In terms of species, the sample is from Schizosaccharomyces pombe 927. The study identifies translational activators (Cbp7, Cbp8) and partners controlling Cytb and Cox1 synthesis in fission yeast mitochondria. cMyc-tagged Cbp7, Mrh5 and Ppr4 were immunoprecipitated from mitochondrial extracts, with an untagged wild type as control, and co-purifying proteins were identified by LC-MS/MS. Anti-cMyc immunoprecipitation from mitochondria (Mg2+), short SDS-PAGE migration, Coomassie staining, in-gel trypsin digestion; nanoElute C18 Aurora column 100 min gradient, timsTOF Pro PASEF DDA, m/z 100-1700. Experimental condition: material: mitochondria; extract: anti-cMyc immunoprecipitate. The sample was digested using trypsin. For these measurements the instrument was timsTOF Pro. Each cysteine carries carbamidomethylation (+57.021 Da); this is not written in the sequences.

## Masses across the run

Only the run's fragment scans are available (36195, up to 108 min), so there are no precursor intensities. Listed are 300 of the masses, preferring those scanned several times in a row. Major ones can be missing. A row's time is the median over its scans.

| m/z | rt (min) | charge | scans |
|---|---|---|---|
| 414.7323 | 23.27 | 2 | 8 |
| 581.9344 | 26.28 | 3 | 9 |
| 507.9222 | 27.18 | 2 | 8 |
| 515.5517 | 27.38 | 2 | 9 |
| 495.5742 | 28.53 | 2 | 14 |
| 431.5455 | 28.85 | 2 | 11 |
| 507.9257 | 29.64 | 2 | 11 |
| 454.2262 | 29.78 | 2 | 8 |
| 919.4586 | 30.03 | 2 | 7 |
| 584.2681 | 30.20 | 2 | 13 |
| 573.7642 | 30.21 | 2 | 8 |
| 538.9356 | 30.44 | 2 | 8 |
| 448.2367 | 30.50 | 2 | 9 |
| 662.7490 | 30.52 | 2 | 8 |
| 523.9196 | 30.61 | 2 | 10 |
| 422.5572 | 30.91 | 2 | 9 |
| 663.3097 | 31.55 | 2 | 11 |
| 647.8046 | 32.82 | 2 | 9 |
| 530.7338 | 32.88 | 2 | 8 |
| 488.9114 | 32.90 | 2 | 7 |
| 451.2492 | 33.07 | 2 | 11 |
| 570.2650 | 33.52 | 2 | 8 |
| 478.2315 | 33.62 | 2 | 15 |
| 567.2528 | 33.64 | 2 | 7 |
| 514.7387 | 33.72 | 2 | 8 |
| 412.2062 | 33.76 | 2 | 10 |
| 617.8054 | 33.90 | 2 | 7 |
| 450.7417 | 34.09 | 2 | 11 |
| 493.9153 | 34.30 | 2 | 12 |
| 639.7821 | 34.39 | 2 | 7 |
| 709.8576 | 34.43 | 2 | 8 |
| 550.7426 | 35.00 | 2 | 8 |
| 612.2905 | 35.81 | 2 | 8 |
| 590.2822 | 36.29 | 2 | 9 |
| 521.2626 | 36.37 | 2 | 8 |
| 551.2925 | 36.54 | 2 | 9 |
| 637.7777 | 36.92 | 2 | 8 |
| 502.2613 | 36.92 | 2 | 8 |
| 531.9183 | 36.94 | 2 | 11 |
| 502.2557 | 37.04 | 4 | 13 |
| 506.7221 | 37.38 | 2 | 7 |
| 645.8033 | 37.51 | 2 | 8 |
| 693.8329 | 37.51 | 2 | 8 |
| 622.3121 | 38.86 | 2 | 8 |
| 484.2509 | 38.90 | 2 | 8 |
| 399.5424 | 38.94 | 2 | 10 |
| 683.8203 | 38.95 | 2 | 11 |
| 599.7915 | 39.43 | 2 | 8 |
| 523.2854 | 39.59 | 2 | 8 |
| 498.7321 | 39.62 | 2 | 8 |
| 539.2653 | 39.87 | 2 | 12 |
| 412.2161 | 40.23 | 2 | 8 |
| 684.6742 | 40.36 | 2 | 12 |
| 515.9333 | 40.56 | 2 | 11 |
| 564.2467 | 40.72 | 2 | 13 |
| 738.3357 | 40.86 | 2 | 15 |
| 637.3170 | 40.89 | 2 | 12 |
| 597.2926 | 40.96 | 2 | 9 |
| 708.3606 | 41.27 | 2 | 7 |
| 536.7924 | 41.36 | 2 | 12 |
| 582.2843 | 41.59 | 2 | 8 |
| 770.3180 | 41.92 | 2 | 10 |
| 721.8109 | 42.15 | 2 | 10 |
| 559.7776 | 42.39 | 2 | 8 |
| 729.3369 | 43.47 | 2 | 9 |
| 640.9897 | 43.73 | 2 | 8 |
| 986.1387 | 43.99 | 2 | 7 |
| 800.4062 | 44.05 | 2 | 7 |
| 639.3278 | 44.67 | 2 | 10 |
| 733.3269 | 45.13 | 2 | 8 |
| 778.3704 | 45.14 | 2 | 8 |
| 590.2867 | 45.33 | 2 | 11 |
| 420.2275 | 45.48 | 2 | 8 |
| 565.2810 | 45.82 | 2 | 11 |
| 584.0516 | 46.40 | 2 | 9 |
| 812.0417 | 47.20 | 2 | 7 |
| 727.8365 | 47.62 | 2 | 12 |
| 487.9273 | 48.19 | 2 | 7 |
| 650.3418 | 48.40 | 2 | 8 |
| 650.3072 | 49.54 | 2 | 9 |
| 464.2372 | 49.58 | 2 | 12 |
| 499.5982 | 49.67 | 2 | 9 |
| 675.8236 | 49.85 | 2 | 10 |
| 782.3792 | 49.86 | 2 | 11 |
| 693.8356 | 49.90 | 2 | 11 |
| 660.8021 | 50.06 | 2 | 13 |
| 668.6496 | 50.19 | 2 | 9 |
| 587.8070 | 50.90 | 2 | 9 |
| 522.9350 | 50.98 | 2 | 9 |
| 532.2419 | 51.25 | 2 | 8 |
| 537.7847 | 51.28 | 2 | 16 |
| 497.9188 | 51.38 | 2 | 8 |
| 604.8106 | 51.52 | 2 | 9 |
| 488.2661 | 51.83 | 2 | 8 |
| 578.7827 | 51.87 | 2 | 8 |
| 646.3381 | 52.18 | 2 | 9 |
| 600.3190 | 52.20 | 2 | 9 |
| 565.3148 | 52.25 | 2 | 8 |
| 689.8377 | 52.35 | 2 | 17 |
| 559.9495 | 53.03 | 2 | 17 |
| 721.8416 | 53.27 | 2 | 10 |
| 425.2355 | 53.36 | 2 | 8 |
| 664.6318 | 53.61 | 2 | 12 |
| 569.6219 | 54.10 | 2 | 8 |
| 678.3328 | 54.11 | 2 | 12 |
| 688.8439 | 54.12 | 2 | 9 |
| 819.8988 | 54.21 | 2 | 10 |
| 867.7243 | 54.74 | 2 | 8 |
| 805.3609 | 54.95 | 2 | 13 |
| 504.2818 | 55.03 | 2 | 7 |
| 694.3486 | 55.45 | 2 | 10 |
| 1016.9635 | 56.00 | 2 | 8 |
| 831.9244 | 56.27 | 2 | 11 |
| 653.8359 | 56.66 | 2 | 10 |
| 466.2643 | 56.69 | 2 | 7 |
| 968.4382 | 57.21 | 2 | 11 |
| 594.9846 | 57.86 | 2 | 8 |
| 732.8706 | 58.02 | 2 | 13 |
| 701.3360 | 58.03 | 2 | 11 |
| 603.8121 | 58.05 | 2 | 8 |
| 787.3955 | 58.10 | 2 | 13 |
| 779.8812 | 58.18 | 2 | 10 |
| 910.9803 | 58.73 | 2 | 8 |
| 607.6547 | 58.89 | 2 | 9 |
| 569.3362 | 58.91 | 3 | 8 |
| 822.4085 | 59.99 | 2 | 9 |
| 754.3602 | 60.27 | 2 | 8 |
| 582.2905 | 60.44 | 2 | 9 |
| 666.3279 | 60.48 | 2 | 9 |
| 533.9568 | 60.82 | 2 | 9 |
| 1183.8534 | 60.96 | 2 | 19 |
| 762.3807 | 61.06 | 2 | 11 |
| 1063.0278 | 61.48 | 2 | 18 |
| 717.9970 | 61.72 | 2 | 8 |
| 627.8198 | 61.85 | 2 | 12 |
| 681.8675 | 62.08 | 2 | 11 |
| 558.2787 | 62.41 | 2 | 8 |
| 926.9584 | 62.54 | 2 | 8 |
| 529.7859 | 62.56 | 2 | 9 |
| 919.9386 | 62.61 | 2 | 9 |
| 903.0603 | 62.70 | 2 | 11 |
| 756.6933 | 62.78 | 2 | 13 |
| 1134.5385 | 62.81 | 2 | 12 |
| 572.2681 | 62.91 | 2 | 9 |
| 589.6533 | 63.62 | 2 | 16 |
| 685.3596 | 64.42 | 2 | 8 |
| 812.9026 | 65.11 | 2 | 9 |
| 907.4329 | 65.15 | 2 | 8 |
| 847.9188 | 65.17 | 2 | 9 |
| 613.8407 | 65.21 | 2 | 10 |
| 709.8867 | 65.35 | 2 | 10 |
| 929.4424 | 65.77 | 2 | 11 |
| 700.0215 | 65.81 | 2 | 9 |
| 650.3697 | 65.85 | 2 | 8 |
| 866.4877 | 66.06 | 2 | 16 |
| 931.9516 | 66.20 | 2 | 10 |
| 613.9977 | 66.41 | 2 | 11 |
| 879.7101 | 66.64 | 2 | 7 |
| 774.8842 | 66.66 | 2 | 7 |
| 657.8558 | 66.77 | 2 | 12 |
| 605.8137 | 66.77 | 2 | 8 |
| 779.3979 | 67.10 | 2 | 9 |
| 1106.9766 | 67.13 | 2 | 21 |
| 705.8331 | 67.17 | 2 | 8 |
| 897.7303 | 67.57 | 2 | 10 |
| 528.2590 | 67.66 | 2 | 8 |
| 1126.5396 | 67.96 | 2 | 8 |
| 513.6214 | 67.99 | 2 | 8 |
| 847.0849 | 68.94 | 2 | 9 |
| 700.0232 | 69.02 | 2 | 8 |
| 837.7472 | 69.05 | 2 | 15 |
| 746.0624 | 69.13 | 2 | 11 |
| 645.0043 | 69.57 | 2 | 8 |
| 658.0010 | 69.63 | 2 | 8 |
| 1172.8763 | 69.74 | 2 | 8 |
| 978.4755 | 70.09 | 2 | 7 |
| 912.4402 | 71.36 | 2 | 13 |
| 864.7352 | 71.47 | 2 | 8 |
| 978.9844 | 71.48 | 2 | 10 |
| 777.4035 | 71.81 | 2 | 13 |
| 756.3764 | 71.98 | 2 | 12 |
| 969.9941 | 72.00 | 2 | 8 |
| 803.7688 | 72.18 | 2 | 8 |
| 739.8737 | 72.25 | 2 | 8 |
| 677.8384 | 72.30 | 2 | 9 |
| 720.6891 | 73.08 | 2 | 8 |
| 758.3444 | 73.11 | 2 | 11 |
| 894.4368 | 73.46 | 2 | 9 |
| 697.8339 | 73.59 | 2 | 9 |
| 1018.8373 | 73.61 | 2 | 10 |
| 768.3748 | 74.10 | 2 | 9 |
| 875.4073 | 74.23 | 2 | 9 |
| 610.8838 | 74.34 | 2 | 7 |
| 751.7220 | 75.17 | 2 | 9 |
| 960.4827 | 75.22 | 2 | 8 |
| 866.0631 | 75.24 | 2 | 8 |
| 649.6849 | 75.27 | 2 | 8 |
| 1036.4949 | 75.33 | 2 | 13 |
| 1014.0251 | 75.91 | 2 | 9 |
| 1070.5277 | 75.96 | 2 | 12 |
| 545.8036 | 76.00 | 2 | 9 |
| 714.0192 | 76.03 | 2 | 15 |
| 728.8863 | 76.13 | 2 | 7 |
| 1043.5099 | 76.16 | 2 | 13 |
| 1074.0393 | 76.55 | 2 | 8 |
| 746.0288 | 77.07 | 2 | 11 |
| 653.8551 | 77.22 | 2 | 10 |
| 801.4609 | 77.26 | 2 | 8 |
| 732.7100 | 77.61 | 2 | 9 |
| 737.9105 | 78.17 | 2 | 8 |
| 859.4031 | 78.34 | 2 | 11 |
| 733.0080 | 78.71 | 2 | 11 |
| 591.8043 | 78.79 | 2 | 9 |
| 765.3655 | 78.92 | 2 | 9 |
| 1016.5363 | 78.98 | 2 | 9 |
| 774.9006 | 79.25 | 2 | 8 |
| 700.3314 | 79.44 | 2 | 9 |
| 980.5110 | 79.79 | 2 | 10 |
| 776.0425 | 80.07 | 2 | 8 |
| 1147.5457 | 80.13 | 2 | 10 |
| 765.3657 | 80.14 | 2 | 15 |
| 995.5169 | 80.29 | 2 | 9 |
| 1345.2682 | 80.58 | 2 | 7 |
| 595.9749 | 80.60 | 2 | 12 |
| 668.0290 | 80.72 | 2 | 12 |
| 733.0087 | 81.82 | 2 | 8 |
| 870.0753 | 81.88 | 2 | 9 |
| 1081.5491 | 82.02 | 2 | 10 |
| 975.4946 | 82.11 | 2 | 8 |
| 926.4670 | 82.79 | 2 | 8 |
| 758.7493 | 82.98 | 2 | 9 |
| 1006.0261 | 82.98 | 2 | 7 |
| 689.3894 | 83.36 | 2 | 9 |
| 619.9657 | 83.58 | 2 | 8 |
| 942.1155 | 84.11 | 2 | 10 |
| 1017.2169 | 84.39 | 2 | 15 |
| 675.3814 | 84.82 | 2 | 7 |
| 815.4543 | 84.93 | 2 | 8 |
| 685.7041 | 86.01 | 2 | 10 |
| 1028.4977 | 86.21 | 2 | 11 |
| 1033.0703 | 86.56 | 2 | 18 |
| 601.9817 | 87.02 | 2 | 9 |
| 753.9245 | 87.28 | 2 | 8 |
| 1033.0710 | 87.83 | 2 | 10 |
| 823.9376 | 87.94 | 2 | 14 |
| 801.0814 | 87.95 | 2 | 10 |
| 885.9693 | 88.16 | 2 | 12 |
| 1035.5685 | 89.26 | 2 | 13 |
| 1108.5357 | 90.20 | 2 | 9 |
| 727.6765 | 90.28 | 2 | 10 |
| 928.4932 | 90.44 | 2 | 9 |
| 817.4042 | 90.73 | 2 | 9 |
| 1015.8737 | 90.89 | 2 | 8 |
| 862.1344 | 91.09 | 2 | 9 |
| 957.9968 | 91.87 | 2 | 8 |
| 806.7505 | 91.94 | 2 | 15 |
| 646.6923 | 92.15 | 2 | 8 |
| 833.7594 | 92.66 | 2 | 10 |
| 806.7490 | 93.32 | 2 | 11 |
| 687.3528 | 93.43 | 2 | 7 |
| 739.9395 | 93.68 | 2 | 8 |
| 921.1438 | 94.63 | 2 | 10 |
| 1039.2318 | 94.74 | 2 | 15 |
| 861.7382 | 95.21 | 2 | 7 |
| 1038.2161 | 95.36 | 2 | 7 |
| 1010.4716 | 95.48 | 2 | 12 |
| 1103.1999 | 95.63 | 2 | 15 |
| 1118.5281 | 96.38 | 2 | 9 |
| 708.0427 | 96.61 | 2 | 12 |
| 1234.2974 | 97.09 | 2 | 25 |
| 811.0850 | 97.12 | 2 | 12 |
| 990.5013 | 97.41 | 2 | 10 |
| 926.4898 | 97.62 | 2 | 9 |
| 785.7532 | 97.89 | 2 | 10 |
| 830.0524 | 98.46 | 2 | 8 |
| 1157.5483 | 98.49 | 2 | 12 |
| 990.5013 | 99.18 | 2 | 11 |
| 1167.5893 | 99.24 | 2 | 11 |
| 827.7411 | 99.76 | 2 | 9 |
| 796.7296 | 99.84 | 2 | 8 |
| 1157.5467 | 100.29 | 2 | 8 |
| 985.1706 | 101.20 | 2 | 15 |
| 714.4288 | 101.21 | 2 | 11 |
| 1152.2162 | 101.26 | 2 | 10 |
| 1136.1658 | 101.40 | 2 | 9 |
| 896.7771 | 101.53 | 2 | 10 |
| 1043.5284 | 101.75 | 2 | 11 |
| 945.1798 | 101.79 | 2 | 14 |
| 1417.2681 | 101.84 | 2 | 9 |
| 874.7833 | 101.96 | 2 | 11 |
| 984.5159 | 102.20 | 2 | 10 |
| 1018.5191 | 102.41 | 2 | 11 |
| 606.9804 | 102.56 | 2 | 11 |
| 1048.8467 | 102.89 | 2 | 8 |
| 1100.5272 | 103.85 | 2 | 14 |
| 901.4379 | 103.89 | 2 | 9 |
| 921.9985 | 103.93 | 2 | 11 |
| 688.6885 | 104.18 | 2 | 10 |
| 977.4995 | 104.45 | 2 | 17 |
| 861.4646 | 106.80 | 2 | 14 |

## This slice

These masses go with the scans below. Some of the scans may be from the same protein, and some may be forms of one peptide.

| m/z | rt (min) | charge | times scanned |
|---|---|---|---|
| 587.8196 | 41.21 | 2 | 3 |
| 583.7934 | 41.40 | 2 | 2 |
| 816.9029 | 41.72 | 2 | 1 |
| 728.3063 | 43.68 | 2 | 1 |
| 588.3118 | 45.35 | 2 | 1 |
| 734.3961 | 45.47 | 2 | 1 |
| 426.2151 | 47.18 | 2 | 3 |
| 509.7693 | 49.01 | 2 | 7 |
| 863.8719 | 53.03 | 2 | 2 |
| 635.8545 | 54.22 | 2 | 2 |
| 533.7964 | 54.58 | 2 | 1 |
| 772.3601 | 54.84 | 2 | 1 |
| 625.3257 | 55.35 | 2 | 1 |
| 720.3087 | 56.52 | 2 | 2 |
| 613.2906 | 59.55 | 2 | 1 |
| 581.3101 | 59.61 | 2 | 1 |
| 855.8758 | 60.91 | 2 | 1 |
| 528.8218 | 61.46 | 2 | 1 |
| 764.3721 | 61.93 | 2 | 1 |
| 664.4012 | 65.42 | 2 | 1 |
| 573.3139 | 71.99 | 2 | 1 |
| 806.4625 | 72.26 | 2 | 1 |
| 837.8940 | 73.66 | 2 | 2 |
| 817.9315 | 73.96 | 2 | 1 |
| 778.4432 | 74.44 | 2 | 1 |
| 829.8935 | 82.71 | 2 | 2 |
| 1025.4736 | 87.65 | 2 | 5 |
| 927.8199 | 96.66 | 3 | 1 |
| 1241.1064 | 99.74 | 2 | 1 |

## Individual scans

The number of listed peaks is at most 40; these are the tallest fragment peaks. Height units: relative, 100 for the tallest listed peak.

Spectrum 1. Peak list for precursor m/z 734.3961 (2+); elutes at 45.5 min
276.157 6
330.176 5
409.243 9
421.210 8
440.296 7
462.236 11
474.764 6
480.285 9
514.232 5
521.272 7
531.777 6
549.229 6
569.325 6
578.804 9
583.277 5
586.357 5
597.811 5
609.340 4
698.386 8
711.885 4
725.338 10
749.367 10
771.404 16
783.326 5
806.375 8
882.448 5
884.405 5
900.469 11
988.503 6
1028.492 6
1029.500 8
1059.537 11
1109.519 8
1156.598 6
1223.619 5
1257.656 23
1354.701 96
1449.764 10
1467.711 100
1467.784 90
Explained peaks:
y3	409.243
internal QAYV	462.236
y4	480.285
b9-H2O++	521.272
internal EQYQ	549.229
b5	569.325
y9++	578.804
y6	771.404
y7-NH3	882.448
b8	988.503
y8	1028.492
b9	1059.537
y9	1156.598
y10	1257.656
y11	1354.701
p	1467.784
Assignment: LPTKEQYQAYVK [almost certain]

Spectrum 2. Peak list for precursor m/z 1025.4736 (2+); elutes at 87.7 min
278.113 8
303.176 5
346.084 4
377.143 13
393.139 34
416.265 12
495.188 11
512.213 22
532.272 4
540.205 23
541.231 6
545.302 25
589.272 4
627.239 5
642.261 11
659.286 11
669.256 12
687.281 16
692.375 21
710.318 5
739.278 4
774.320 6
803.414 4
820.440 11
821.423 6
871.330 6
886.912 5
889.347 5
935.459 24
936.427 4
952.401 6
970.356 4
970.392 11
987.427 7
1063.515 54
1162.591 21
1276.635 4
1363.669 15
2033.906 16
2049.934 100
Explained peaks:
b2	278.113
y2	303.176
b3	393.139
y3	416.265
a4	512.213
y8++	532.272
b4	540.205
y4	545.302
a5	659.286
b5-H2O	669.256
b5	687.281
y5	692.375
b6	774.320
y6-NH3	803.414
y6	820.440
b7-NH3	871.330
y14++	886.912
y7	935.459
b8-NH3	970.392
b8	987.427
y8	1063.515
y9	1162.591
y10	1276.635
y11	1363.669
p	2049.934
Assignment: YNDFFSNVQDQFELQR [almost certain]

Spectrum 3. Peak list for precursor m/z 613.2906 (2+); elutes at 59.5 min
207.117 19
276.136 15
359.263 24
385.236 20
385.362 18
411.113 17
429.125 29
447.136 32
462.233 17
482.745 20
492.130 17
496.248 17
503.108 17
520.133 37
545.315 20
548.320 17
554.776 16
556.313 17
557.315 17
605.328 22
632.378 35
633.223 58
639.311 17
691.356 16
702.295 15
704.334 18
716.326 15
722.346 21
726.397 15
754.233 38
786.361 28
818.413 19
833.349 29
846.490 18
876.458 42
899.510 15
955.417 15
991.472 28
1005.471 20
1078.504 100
Explained peaks:
y3	359.263
internal SDDE	447.136
internal DDEC	520.133
y5	632.378
b6	754.233
y8	991.472
y9	1078.504
Assignment: FSDDECILVK [almost certain]

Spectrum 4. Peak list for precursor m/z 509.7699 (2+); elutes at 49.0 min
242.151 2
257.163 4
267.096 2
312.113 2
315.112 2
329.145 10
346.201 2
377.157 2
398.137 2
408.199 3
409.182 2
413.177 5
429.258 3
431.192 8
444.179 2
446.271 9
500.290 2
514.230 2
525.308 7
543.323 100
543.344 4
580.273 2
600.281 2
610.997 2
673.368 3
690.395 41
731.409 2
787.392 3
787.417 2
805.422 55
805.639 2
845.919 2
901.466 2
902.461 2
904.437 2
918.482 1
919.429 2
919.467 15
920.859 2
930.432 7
Explained peaks:
y2-NH3	257.163
b3-NH3	312.113
b3	329.145
y4	446.271
y5-H2O	525.308
y5	543.323
y6-NH3	673.368
y6	690.395
y7-H2O	787.417
y7	805.422
y8-H2O	901.466
y8	919.467
Assignment: VNDFPTAVR [almost certain]

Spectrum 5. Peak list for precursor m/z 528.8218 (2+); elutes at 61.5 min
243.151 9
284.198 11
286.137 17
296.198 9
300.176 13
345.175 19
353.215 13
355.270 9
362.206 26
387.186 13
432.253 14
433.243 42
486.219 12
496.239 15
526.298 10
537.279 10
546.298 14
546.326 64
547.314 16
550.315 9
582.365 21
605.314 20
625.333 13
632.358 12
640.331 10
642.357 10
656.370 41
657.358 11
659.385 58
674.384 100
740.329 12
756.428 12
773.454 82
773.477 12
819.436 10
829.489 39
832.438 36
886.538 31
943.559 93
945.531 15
Explained peaks:
b3	284.198
y3-NH3	345.175
y3	362.206
y4	433.243
y5	546.326
y6-H2O	656.370
y6-NH3	657.358
y6	674.384
y7-NH3	756.428
y7	773.454
y8	886.538
y9	943.559
Assignment: IGLVQLANTK [almost certain]

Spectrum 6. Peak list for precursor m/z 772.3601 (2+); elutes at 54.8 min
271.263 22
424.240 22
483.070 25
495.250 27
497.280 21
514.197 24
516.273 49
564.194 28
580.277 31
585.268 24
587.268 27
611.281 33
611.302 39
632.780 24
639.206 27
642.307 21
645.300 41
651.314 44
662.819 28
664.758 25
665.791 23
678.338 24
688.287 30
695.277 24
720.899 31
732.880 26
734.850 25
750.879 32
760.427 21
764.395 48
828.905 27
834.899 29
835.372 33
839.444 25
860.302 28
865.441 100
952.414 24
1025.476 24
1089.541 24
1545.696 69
Explained peaks:
y5	580.277
y6	651.314
y13-H2O++	734.850
y7	764.395
y8	865.441
y9	1025.476
Assignment: GYALNCTIASQAM[+15.9949]K [highly likely]

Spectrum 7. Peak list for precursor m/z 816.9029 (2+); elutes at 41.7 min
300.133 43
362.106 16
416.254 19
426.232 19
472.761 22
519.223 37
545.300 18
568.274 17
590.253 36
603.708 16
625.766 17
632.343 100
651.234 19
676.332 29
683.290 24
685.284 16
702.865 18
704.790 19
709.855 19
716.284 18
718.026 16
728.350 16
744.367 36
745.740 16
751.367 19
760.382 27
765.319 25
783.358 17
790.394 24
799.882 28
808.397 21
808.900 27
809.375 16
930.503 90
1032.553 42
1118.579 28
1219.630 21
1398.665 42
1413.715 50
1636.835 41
Explained peaks:
b3	300.133
y3	416.254
y4	545.300
y5	632.343
b7-H2O	685.284
y13++	702.865
y14-NH3++	751.367
y6	760.382
p-NH3++	808.397
p-NH3++ 13C	808.900
y8	930.503
y10	1118.579
y11	1219.630
Assignment: NNANTSTLGQSEQLR [almost certain]

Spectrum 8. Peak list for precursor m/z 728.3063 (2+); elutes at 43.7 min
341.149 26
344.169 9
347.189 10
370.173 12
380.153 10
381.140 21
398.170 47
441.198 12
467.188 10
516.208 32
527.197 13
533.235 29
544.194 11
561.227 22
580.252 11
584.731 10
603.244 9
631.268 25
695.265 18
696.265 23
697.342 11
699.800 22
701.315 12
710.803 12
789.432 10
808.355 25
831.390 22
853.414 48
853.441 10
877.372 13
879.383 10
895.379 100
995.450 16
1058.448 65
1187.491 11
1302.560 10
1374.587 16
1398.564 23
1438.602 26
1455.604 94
Explained peaks:
internal PNE	341.149
a4	370.173
b4-H2O	380.153
b4-NH3	381.140
b4	398.170
a5	533.235
b5-NH3	544.194
b5	561.227
y5-CH4SO	631.268
y5	695.265
y11++	699.800
y6	808.355
y7-CH4SO	831.390
y7-H2O	877.372
y7	895.379
y8	1058.448
y9	1187.491
y11	1398.564
p	1455.604
Assignment: GPNEYSLDEM[+15.9949]ER [almost certain]

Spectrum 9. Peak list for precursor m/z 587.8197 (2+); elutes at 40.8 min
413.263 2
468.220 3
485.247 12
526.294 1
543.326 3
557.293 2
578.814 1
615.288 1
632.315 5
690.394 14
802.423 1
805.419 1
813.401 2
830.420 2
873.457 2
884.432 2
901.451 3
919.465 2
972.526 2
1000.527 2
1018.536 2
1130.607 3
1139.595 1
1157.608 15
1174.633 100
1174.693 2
Against scan 4, this peptide measures about 156.10 Da heavier. Shared peaks include scan 4's y5, y6, y7 and y8. Shifted by that mass: scan 4's b3 to 485.247 (b4 here).
Explained peaks:
b4-NH3	468.220
b4	485.247
y5-NH3	526.294
y5	543.326
p-H2O++	578.814
b5-NH3	615.288
b5	632.315
y6	690.394
a7	802.423
y7	805.419
b7	830.420
a8	873.457
b8-NH3	884.432
b8	901.451
y8	919.465
a9	972.526
b9	1000.527
y9	1018.536
p	1174.633
Assignment: RVNDFPTAVR [almost certain]

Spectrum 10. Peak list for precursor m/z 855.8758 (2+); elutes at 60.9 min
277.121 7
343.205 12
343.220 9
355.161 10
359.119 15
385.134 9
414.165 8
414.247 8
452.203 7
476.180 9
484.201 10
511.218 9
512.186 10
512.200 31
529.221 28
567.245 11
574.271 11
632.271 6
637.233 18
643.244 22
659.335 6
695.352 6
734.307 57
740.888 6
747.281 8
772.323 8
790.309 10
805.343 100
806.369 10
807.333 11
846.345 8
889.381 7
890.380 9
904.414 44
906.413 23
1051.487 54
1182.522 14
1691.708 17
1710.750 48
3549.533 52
Explained peaks:
y3	343.205
internal DNE	359.119
y4	414.247
b5-H2O	511.218
b5-NH3	512.200
b5	529.221
y5	574.271
b6-NH3	643.244
y6	734.307
b7-NH3	790.309
y7	805.343
b7	807.333
b8-NH3	889.381
y8	904.414
b8	906.413
y9	1051.487
y10	1182.522
p	1710.750
Assignment: AVDNEMFVACCAPAR [almost certain]

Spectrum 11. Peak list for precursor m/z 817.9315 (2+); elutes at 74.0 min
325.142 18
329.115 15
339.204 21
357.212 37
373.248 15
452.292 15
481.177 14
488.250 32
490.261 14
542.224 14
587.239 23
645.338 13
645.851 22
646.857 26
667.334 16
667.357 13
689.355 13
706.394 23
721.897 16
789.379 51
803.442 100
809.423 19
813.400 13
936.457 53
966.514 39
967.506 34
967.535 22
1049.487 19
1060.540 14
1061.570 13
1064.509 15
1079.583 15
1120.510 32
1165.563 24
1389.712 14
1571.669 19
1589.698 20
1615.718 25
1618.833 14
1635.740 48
Explained peaks:
b4-H2O	339.204
b4	357.212
b5-H2O	452.292
internal LTQF	490.261
y13++	689.355
y8	789.379
p-NH3++	809.423
y9	936.457
y10	1064.509
y11	1165.563
b14	1389.712
Assignment: IGSVLTQFDNTVGGAR [highly likely]

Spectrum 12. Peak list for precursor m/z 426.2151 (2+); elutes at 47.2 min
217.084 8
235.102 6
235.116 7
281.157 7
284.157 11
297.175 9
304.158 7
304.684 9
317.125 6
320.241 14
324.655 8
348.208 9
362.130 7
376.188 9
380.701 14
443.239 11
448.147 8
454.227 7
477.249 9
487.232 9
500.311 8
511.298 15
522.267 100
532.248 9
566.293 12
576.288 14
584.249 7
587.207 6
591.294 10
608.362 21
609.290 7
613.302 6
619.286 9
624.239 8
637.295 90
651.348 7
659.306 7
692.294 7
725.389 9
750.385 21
Explained peaks:
y2	304.158
internal LDF	376.188
y4	522.267
y5-H2O	619.286
y5	637.295
b6-H2O	659.306
y6	750.385
Assignment: TLDFAER [almost certain]

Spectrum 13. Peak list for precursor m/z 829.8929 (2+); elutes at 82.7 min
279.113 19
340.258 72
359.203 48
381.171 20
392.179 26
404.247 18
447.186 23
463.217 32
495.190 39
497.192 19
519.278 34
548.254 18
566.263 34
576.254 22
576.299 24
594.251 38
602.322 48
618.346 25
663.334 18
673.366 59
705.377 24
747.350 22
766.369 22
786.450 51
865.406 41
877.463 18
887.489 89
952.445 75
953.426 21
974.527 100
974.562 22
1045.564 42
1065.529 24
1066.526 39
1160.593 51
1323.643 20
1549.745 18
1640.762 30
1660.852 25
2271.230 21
Explained peaks:
b2	279.113
y4	404.247
b4	495.190
y5	519.278
a5	566.263
b5-H2O	576.254
b5	594.251
y6	618.346
y7	705.377
y14-H2O++	747.350
y8	865.406
y9	952.445
y10	1065.529
Assignment: FMTDVLSCSVDSLGK [almost certain]

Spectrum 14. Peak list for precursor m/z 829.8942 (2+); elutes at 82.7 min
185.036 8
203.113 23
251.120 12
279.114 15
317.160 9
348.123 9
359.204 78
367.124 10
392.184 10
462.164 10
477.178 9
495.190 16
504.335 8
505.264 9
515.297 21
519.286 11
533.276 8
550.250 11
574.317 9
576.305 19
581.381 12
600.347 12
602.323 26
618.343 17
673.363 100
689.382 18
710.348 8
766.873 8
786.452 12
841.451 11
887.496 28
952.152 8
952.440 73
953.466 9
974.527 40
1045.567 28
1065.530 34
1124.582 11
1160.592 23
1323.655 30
Same precursor as scan 13 and at about the same time. Shared peaks include scan 13's b2, b4, y5, y6, y9 and y10.
Explained peaks:
a2	251.120
b2	279.114
internal MTD	348.123
internal CSVD	462.164
b4-H2O	477.178
b4	495.190
y5	519.286
y10++	533.276
y6-H2O	600.347
y6	618.343
y9	952.440
y10	1065.530
Assignment: FMTDVLSCSVDSLGK [highly likely]

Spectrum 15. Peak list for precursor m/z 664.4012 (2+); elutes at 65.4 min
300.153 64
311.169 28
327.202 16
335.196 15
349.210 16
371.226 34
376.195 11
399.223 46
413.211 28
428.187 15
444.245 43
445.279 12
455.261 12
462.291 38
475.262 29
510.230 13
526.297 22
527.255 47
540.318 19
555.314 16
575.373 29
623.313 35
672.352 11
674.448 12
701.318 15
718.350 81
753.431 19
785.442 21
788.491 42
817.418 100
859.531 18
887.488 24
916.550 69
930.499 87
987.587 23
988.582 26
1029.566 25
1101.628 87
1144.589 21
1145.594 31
Explained peaks:
internal NVI	327.202
y3	349.210
y4	462.291
b6	540.318
y5	575.373
y6	674.448
b8	753.431
y7	788.491
y8	859.531
y9	916.550
y10	987.587
y10 13C	988.582
y11	1101.628
Assignment: ILNAGANVILTTK [almost certain]

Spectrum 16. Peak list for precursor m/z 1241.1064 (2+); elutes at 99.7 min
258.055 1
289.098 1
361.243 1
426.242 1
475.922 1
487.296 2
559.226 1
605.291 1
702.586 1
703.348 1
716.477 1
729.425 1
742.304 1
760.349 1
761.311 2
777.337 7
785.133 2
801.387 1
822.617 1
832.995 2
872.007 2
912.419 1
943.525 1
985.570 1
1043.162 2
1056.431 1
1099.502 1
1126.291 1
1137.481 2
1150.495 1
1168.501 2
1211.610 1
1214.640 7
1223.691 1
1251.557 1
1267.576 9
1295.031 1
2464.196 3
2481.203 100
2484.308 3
Explained peaks:
y4	487.296
b5	559.226
y6	729.425
b7	777.337
y8	943.525
b10-H2O	1150.495
b10	1168.501
y11	1214.640
b11	1267.576
p	2481.203
Assignment: GLNNCFAYDIVPSSDVIEQALR [highly likely]

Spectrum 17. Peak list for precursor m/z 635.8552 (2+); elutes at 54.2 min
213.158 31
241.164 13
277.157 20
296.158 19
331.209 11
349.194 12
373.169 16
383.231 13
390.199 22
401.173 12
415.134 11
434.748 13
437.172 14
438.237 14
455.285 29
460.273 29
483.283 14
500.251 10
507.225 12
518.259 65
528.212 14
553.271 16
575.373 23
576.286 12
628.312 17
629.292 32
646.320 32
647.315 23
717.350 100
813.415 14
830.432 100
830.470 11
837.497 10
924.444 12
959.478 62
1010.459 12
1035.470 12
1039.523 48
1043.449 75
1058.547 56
Explained peaks:
b2	213.158
y3-NH3	373.169
y3	390.199
internal LVEL	455.285
y4-H2O	500.251
y4	518.259
y5-H2O	628.312
y5-NH3	629.292
y5	646.320
y6	717.350
y7-NH3	813.415
y7	830.432
y8	959.478
y9	1058.547
Assignment: VLVELAQQQDK [almost certain]

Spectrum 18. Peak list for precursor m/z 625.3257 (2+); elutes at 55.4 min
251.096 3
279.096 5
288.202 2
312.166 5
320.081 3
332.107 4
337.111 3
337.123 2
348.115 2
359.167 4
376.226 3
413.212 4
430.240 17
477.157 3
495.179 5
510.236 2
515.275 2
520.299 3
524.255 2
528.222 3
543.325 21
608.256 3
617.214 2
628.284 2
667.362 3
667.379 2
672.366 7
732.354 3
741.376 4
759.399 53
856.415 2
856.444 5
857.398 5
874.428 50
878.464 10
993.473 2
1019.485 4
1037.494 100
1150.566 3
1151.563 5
Explained peaks:
internal YD	279.096
y3-NH3	312.166
internal DSE	332.107
b3	376.226
y4-NH3	413.212
y4	430.240
y9-H2O++	510.236
y5	543.325
y6	672.366
y7-H2O	741.376
y7	759.399
y8-H2O	856.415
y8-NH3	857.398
y8	874.428
y9-H2O	1019.485
y9	1037.494
y10	1150.566
Assignment: VIYDSEITGPR [almost certain]

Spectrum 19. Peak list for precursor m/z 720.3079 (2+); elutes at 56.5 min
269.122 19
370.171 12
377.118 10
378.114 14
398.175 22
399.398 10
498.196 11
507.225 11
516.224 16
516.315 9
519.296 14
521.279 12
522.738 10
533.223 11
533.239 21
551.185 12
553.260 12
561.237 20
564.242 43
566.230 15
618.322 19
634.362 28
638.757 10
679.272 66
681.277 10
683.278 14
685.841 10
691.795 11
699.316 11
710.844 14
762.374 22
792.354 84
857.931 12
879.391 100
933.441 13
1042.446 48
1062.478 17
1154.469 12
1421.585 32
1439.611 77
Compared with scan 8, this peptide measures about 16.00 Da lighter. Shared peaks include that scan's b4 and b5. Moved by the same mass, divided by the ion's charge: that scan's y5 to 679.272, y6 to 792.354, y7 to 879.391, y8 to 1042.446, y11++ to 691.795.
Explained peaks:
b3	269.122
a4	370.171
b4	398.175
b5	561.237
y4	564.242
y5	679.272
y11-NH3++	683.278
y11++	691.795
y6	792.354
y7	879.391
y8	1042.446
y9-NH3	1154.469
p	1439.611
Assignment: GPNEYSLDEMER [almost certain]

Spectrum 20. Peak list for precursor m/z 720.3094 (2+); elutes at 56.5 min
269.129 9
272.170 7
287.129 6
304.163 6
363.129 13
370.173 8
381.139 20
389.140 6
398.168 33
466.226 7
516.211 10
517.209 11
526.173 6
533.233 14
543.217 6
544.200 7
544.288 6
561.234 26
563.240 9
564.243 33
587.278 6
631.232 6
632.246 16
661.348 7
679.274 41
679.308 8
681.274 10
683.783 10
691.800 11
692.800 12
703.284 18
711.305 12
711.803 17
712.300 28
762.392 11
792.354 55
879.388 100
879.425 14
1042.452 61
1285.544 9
Same precursor as scan 19 and at about the same time. Shared peaks include that scan's b4, b5, y4, y5, y6, y7, y8 and y11++.
Explained peaks:
b3	269.129
y2	304.163
a4	370.173
b4-NH3	381.139
b4	398.168
b5-H2O	543.217
b5-NH3	544.200
b5	561.234
y4	564.243
b6-NH3	631.232
y5	679.274
y11++	691.800
p-H2O++	711.305
p-NH3++	711.803
p-NH3++ 13C	712.300
y6	792.354
y7	879.388
y8	1042.452
y10	1285.544
Assignment: GPNEYSLDEMER [almost certain]

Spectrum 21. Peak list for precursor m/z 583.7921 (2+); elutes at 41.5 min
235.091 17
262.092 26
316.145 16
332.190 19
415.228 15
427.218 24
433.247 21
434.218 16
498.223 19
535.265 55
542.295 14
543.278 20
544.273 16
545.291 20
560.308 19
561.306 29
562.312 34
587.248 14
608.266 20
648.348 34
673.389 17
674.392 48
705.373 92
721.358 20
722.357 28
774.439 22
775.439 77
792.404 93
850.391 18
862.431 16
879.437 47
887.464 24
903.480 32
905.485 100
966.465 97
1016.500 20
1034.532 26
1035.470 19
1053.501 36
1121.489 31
Explained peaks:
y3	434.218
y4	535.265
y5	648.348
y6	705.373
y7	792.404
y8	879.437
y9	966.465
y10	1053.501
Assignment: LSSSSGLTCVR [almost certain]

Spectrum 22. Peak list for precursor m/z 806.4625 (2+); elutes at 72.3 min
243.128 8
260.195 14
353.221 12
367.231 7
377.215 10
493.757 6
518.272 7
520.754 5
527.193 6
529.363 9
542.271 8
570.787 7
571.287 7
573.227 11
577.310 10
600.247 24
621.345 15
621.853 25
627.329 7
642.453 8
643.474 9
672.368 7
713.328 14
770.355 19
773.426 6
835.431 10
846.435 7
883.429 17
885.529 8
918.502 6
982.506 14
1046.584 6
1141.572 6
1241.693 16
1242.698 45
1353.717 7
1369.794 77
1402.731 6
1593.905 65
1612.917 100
Explained peaks:
y2	260.195
b3-H2O	353.221
y5	529.363
b9++	542.271
b10++	570.787
b10++ 13C	571.287
y11++	621.345
b11++	627.329
y6	642.453
internal PVCNEL	713.328
y8	885.529
y11	1241.693
y12	1369.794
Assignment: ELKPVCNELGIVLK [almost certain]

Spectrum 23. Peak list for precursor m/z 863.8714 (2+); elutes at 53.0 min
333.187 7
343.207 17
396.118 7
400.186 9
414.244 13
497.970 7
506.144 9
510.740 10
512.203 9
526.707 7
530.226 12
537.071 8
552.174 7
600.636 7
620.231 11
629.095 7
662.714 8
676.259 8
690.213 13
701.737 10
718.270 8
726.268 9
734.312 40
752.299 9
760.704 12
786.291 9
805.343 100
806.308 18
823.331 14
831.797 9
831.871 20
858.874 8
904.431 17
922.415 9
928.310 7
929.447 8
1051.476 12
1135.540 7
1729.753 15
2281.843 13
Compared with scan 10, this peptide measures about 15.99 Da heavier. Recurring here: scan 10's y3, y4, y6, y7, y8 and y9. Moved by the same mass: that scan's b7 to 823.331, b8 to 922.415.
Explained peaks:
y3	343.207
b4	400.186
y4	414.244
b5-NH3	512.203
b6	676.259
y6	734.312
y7	805.343
b7-NH3	806.308
b7	823.331
p-CH4SO++	831.871
y8	904.431
b8	922.415
y9	1051.476
Assignment: AVDNEM[+15.9949]FVACCAPAR [almost certain]

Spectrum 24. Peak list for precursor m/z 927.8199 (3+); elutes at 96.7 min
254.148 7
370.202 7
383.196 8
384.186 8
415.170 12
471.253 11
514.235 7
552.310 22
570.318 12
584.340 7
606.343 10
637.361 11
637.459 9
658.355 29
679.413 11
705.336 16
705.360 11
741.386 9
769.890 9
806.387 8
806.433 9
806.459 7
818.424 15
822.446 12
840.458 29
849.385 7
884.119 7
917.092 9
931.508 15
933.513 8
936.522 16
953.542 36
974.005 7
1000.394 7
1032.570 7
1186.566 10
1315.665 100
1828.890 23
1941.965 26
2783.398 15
Explained peaks:
internal PVG	254.148
b4	370.202
b5	471.253
b6-H2O	552.310
b6	570.318
y6	705.336
b8	741.386
y7	818.424
b9-H2O	822.446
b9	840.458
y8	931.508
b10-NH3	936.522
b10	953.542
y9	1032.570
y12	1315.665
y17	1828.890
y18	1941.965
Assignment: NAALTVGNVLPVGEMPEGTIISNVEEK [highly likely]

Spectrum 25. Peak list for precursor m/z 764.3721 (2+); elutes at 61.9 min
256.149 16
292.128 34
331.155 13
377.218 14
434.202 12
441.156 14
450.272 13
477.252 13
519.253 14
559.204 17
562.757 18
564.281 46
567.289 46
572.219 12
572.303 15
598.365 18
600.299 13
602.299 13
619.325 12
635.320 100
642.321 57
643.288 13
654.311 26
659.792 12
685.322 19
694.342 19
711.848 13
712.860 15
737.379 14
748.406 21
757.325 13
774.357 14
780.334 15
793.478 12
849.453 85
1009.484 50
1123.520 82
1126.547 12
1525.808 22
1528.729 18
Against scan 6, this peptide measures about 15.98 Da lighter. Shifted by that mass: scan 6's y7 to 748.406, y8 to 849.453, y9 to 1009.484.
Explained peaks:
b3	292.128
y4	477.252
b5	519.253
y5	564.281
y6	635.320
y7	748.406
b7	780.334
y8	849.453
y9	1009.484
y10	1123.520
Assignment: GYALNCTIASQAMK [almost certain]

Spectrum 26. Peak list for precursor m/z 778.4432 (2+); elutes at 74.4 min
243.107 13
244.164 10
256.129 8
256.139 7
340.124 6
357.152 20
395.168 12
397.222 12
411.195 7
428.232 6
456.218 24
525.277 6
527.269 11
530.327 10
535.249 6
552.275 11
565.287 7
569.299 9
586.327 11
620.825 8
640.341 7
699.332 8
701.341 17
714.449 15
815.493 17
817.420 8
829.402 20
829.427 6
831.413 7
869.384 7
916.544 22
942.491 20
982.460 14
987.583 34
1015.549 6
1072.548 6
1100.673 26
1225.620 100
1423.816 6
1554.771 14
Explained peaks:
b2	243.107
b3-NH3	340.124
b3	357.152
b4	456.218
y5	530.327
b5-NH3	552.275
b5	569.299
b6	640.341
y7	714.449
y8	815.493
y9	916.544
y10	987.583
y11	1100.673
y14-H2O	1423.816
Assignment: NQNVLATTAIANVVK [almost certain]

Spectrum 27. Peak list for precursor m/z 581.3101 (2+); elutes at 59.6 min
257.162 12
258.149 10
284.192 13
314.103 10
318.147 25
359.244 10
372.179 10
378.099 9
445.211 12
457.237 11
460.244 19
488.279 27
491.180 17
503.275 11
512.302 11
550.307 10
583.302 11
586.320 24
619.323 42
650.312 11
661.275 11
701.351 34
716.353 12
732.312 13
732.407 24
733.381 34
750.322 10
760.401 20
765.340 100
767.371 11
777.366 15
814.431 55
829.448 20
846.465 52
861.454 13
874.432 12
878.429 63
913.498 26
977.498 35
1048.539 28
Explained peaks:
y2-NH3	258.149
b3	284.192
internal LDM[+15.9949]D	491.180
y4	503.275
b5	512.302
y5	650.312
y6	765.340
y7	878.429
y8-CH4SO	913.498
y8	977.498
y9	1048.539
Assignment: IAVLDM[+15.9949]DLQK [almost certain]

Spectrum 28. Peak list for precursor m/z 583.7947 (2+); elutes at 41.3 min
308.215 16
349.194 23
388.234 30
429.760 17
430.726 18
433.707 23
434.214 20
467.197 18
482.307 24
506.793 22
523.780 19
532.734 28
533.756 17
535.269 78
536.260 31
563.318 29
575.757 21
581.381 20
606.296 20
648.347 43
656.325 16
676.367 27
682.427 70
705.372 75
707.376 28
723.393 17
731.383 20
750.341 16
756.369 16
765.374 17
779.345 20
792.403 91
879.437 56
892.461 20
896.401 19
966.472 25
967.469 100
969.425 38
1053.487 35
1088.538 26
The same precursor as scan 21 and at about the same time. The peaks in common include scan 21's y3, y4, y5, y6, y7, y8, y9 and y10.
Explained peaks:
y3	434.214
y4	535.269
y5	648.347
y6	705.372
y7	792.403
y8	879.437
y9	966.472
y10	1053.487
Assignment: LSSSSGLTCVR [almost certain]

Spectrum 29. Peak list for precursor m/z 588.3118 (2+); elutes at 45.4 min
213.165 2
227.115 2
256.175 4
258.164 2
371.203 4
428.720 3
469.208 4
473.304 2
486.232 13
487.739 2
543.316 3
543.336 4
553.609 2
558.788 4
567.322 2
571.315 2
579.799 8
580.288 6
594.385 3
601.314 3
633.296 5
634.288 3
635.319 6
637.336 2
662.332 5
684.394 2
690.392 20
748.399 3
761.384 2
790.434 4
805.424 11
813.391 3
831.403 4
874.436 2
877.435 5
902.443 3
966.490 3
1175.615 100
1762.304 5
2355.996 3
Against scan 9, this peptide measures about 0.98 Da heavier. The peaks in common include that scan's y5, y6 and y7. Shifted by that mass: scan 9's b4 to 486.232, b5 to 633.296, b7 to 831.403, b8 to 902.443.
Explained peaks:
b2	256.175
b3	371.203
b4-NH3	469.208
b4	486.232
y5	543.316
p-NH3++	579.799
b5	633.296
y6	690.392
y7	805.424
b7-H2O	813.391
b7	831.403
a8	874.436
b8	902.443
p	1175.615
Assignment: RVN[+0.9840]DFPTAVR [almost certain]

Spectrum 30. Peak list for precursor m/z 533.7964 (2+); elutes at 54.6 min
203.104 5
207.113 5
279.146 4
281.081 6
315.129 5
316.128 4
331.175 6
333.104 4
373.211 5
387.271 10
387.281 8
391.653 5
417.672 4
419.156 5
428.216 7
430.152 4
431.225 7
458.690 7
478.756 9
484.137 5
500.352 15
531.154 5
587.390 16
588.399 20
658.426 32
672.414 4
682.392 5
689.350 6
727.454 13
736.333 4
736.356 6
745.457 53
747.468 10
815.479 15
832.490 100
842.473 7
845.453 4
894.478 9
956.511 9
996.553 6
Explained peaks:
a2	207.113
y3	387.271
y4	500.352
y5	587.390
y6	658.426
y7-H2O	727.454
y7	745.457
y8	832.490
Assignment: AYSSASIVLR [almost certain]

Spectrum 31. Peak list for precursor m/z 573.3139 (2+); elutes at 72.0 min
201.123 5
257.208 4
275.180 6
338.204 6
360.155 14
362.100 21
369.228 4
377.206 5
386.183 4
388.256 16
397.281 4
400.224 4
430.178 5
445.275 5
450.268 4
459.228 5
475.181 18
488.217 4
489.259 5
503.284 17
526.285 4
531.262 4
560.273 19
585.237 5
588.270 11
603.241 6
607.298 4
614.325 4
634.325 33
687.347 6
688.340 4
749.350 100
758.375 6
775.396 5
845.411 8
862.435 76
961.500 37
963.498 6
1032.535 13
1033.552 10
Against scan 27, the neutral mass is about 15.99 Da lighter. Recurring here: that scan's y4. Moved by the same mass: scan 27's y5 to 634.325, y6 to 749.350, y7 to 862.435, y8 to 961.500, y9 to 1032.535.
Explained peaks:
internal DMD	362.100
y3	388.256
b4	397.281
internal VLDM	459.228
internal MDLQ	488.217
y4	503.284
y5	634.325
y6	749.350
b7	758.375
y7-NH3	845.411
y7	862.435
y8	961.500
y9	1032.535
Assignment: IAVLDMDLQK [almost certain]

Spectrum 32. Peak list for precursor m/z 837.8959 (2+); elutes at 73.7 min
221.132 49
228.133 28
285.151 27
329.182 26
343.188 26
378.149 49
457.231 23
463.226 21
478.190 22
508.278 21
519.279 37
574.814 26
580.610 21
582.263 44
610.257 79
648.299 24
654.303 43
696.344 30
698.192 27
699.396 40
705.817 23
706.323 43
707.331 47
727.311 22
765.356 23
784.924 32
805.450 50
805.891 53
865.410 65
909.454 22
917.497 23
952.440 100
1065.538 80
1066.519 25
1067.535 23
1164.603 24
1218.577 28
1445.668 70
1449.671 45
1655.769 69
Relative to scan 14, the neutral mass is about 16.00 Da heavier. Shared peaks include that scan's y5, y9 and y10.
Explained peaks:
b3-H2O	378.149
y5	519.279
a5	582.263
b5	610.257
p-CH4SO++	805.891
y8	865.410
y9	952.440
y10	1065.538
y11	1164.603
Assignment: FM[+15.9949]TDVLSCSVDSLGK [highly likely]

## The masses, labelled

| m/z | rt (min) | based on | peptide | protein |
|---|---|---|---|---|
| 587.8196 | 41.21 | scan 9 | RVNDFPTAVR | cox6 |
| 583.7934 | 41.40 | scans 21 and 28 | LSSSSGLTCVR | ccc2 |
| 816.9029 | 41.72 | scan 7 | NNANTSTLGQSEQLR | sec8 |
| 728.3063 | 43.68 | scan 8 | GPNEYSLDEM[+15.9949]ER | cct1 |
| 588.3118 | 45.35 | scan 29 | RVN[+0.9840]DFPTAVR | cox6 |
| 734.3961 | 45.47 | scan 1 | LPTKEQYQAYVK | cox6 |
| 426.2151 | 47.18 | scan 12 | TLDFAER | rpl803 |
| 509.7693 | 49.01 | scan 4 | VNDFPTAVR | cox6 |
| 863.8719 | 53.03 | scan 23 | AVDNEM[+15.9949]FVACCAPAR | SPAC26A3.11 |
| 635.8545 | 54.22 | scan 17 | VLVELAQQQDK | cct1 |
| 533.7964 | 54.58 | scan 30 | AYSSASIVLR | cct1 |
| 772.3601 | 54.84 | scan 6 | GYALNCTIASQAM[+15.9949]K | cct1 |
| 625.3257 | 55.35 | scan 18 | VIYDSEITGPR | ccc2 |
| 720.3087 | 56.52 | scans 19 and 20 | GPNEYSLDEMER | cct1 |
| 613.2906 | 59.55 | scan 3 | FSDDECILVK | cct1 |
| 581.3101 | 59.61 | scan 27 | IAVLDM[+15.9949]DLQK | cct1 |
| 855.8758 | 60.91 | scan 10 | AVDNEMFVACCAPAR | SPAC26A3.11 |
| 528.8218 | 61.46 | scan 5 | IGLVQLANTK | SPAC26A3.11 |
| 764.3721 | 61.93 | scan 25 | GYALNCTIASQAMK | cct1 |
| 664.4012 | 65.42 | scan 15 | ILNAGANVILTTK | cct1 |
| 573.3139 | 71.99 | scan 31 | IAVLDMDLQK | cct1 |
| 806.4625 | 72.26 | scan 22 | ELKPVCNELGIVLK | cox6 |
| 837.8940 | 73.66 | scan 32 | FM[+15.9949]TDVLSCSVDSLGK | cct1 |
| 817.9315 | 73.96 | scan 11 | IGSVLTQFDNTVGGAR | sec8 |
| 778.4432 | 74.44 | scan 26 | NQNVLATTAIANVVK | cct1 |
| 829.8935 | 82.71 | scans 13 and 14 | FMTDVLSCSVDSLGK | cct1 |
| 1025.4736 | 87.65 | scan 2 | YNDFFSNVQDQFELQR | cox6 |
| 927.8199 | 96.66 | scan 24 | NAALTVGNVLPVGEMPEGTIISNVEEK | rpl803 |
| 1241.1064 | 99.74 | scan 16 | GLNNCFAYDIVPSSDVIEQALR | cox6 |

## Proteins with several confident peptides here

- Scans 1, 2, 4, 9, 16, 22 and 29: 6 peptides of Cytochrome c oxidase subunit 6, mitochondrial (cox6, Q9UTF6). These scans cover residues 51-88, 92-101 and 110-135 of its 140 residues.
- Scans 3, 6, 8, 13, 14, 15, 17, 19, 20, 25, 26, 27, 30, 31 and 32: 9 peptides of T-complex protein 1 subunit alpha (cct1, O94501). These scans cover residues 24-38, 79-89, 136-150, 218-231, 239-248, 283-295, 361-370 and 374-395 of its 556 residues.
- Scans 5, 10 and 23: 2 peptides of Hydrolase C26A3.11 (SPAC26A3.11, Q10166). These scans cover residues 46-55 and 238-252 of its 322 residues.
- Scans 7 and 11: 2 peptides of Exocyst complex component sec8 (sec8, O74562). These scans cover residues 282-296 and 1055-1070 of its 1073 residues.
- Scans 12 and 24: 2 peptides of Large ribosomal subunit protein uL2C (rpl803, P0CT72). These scans cover residues 30-36 and 92-118 of its 253 residues.
- Scans 18, 21 and 28: 2 peptides of Copper-transporting ATPase ccc2 (ccc2, O59666). These scans cover residues 122-132 and 644-654 of its 904 residues.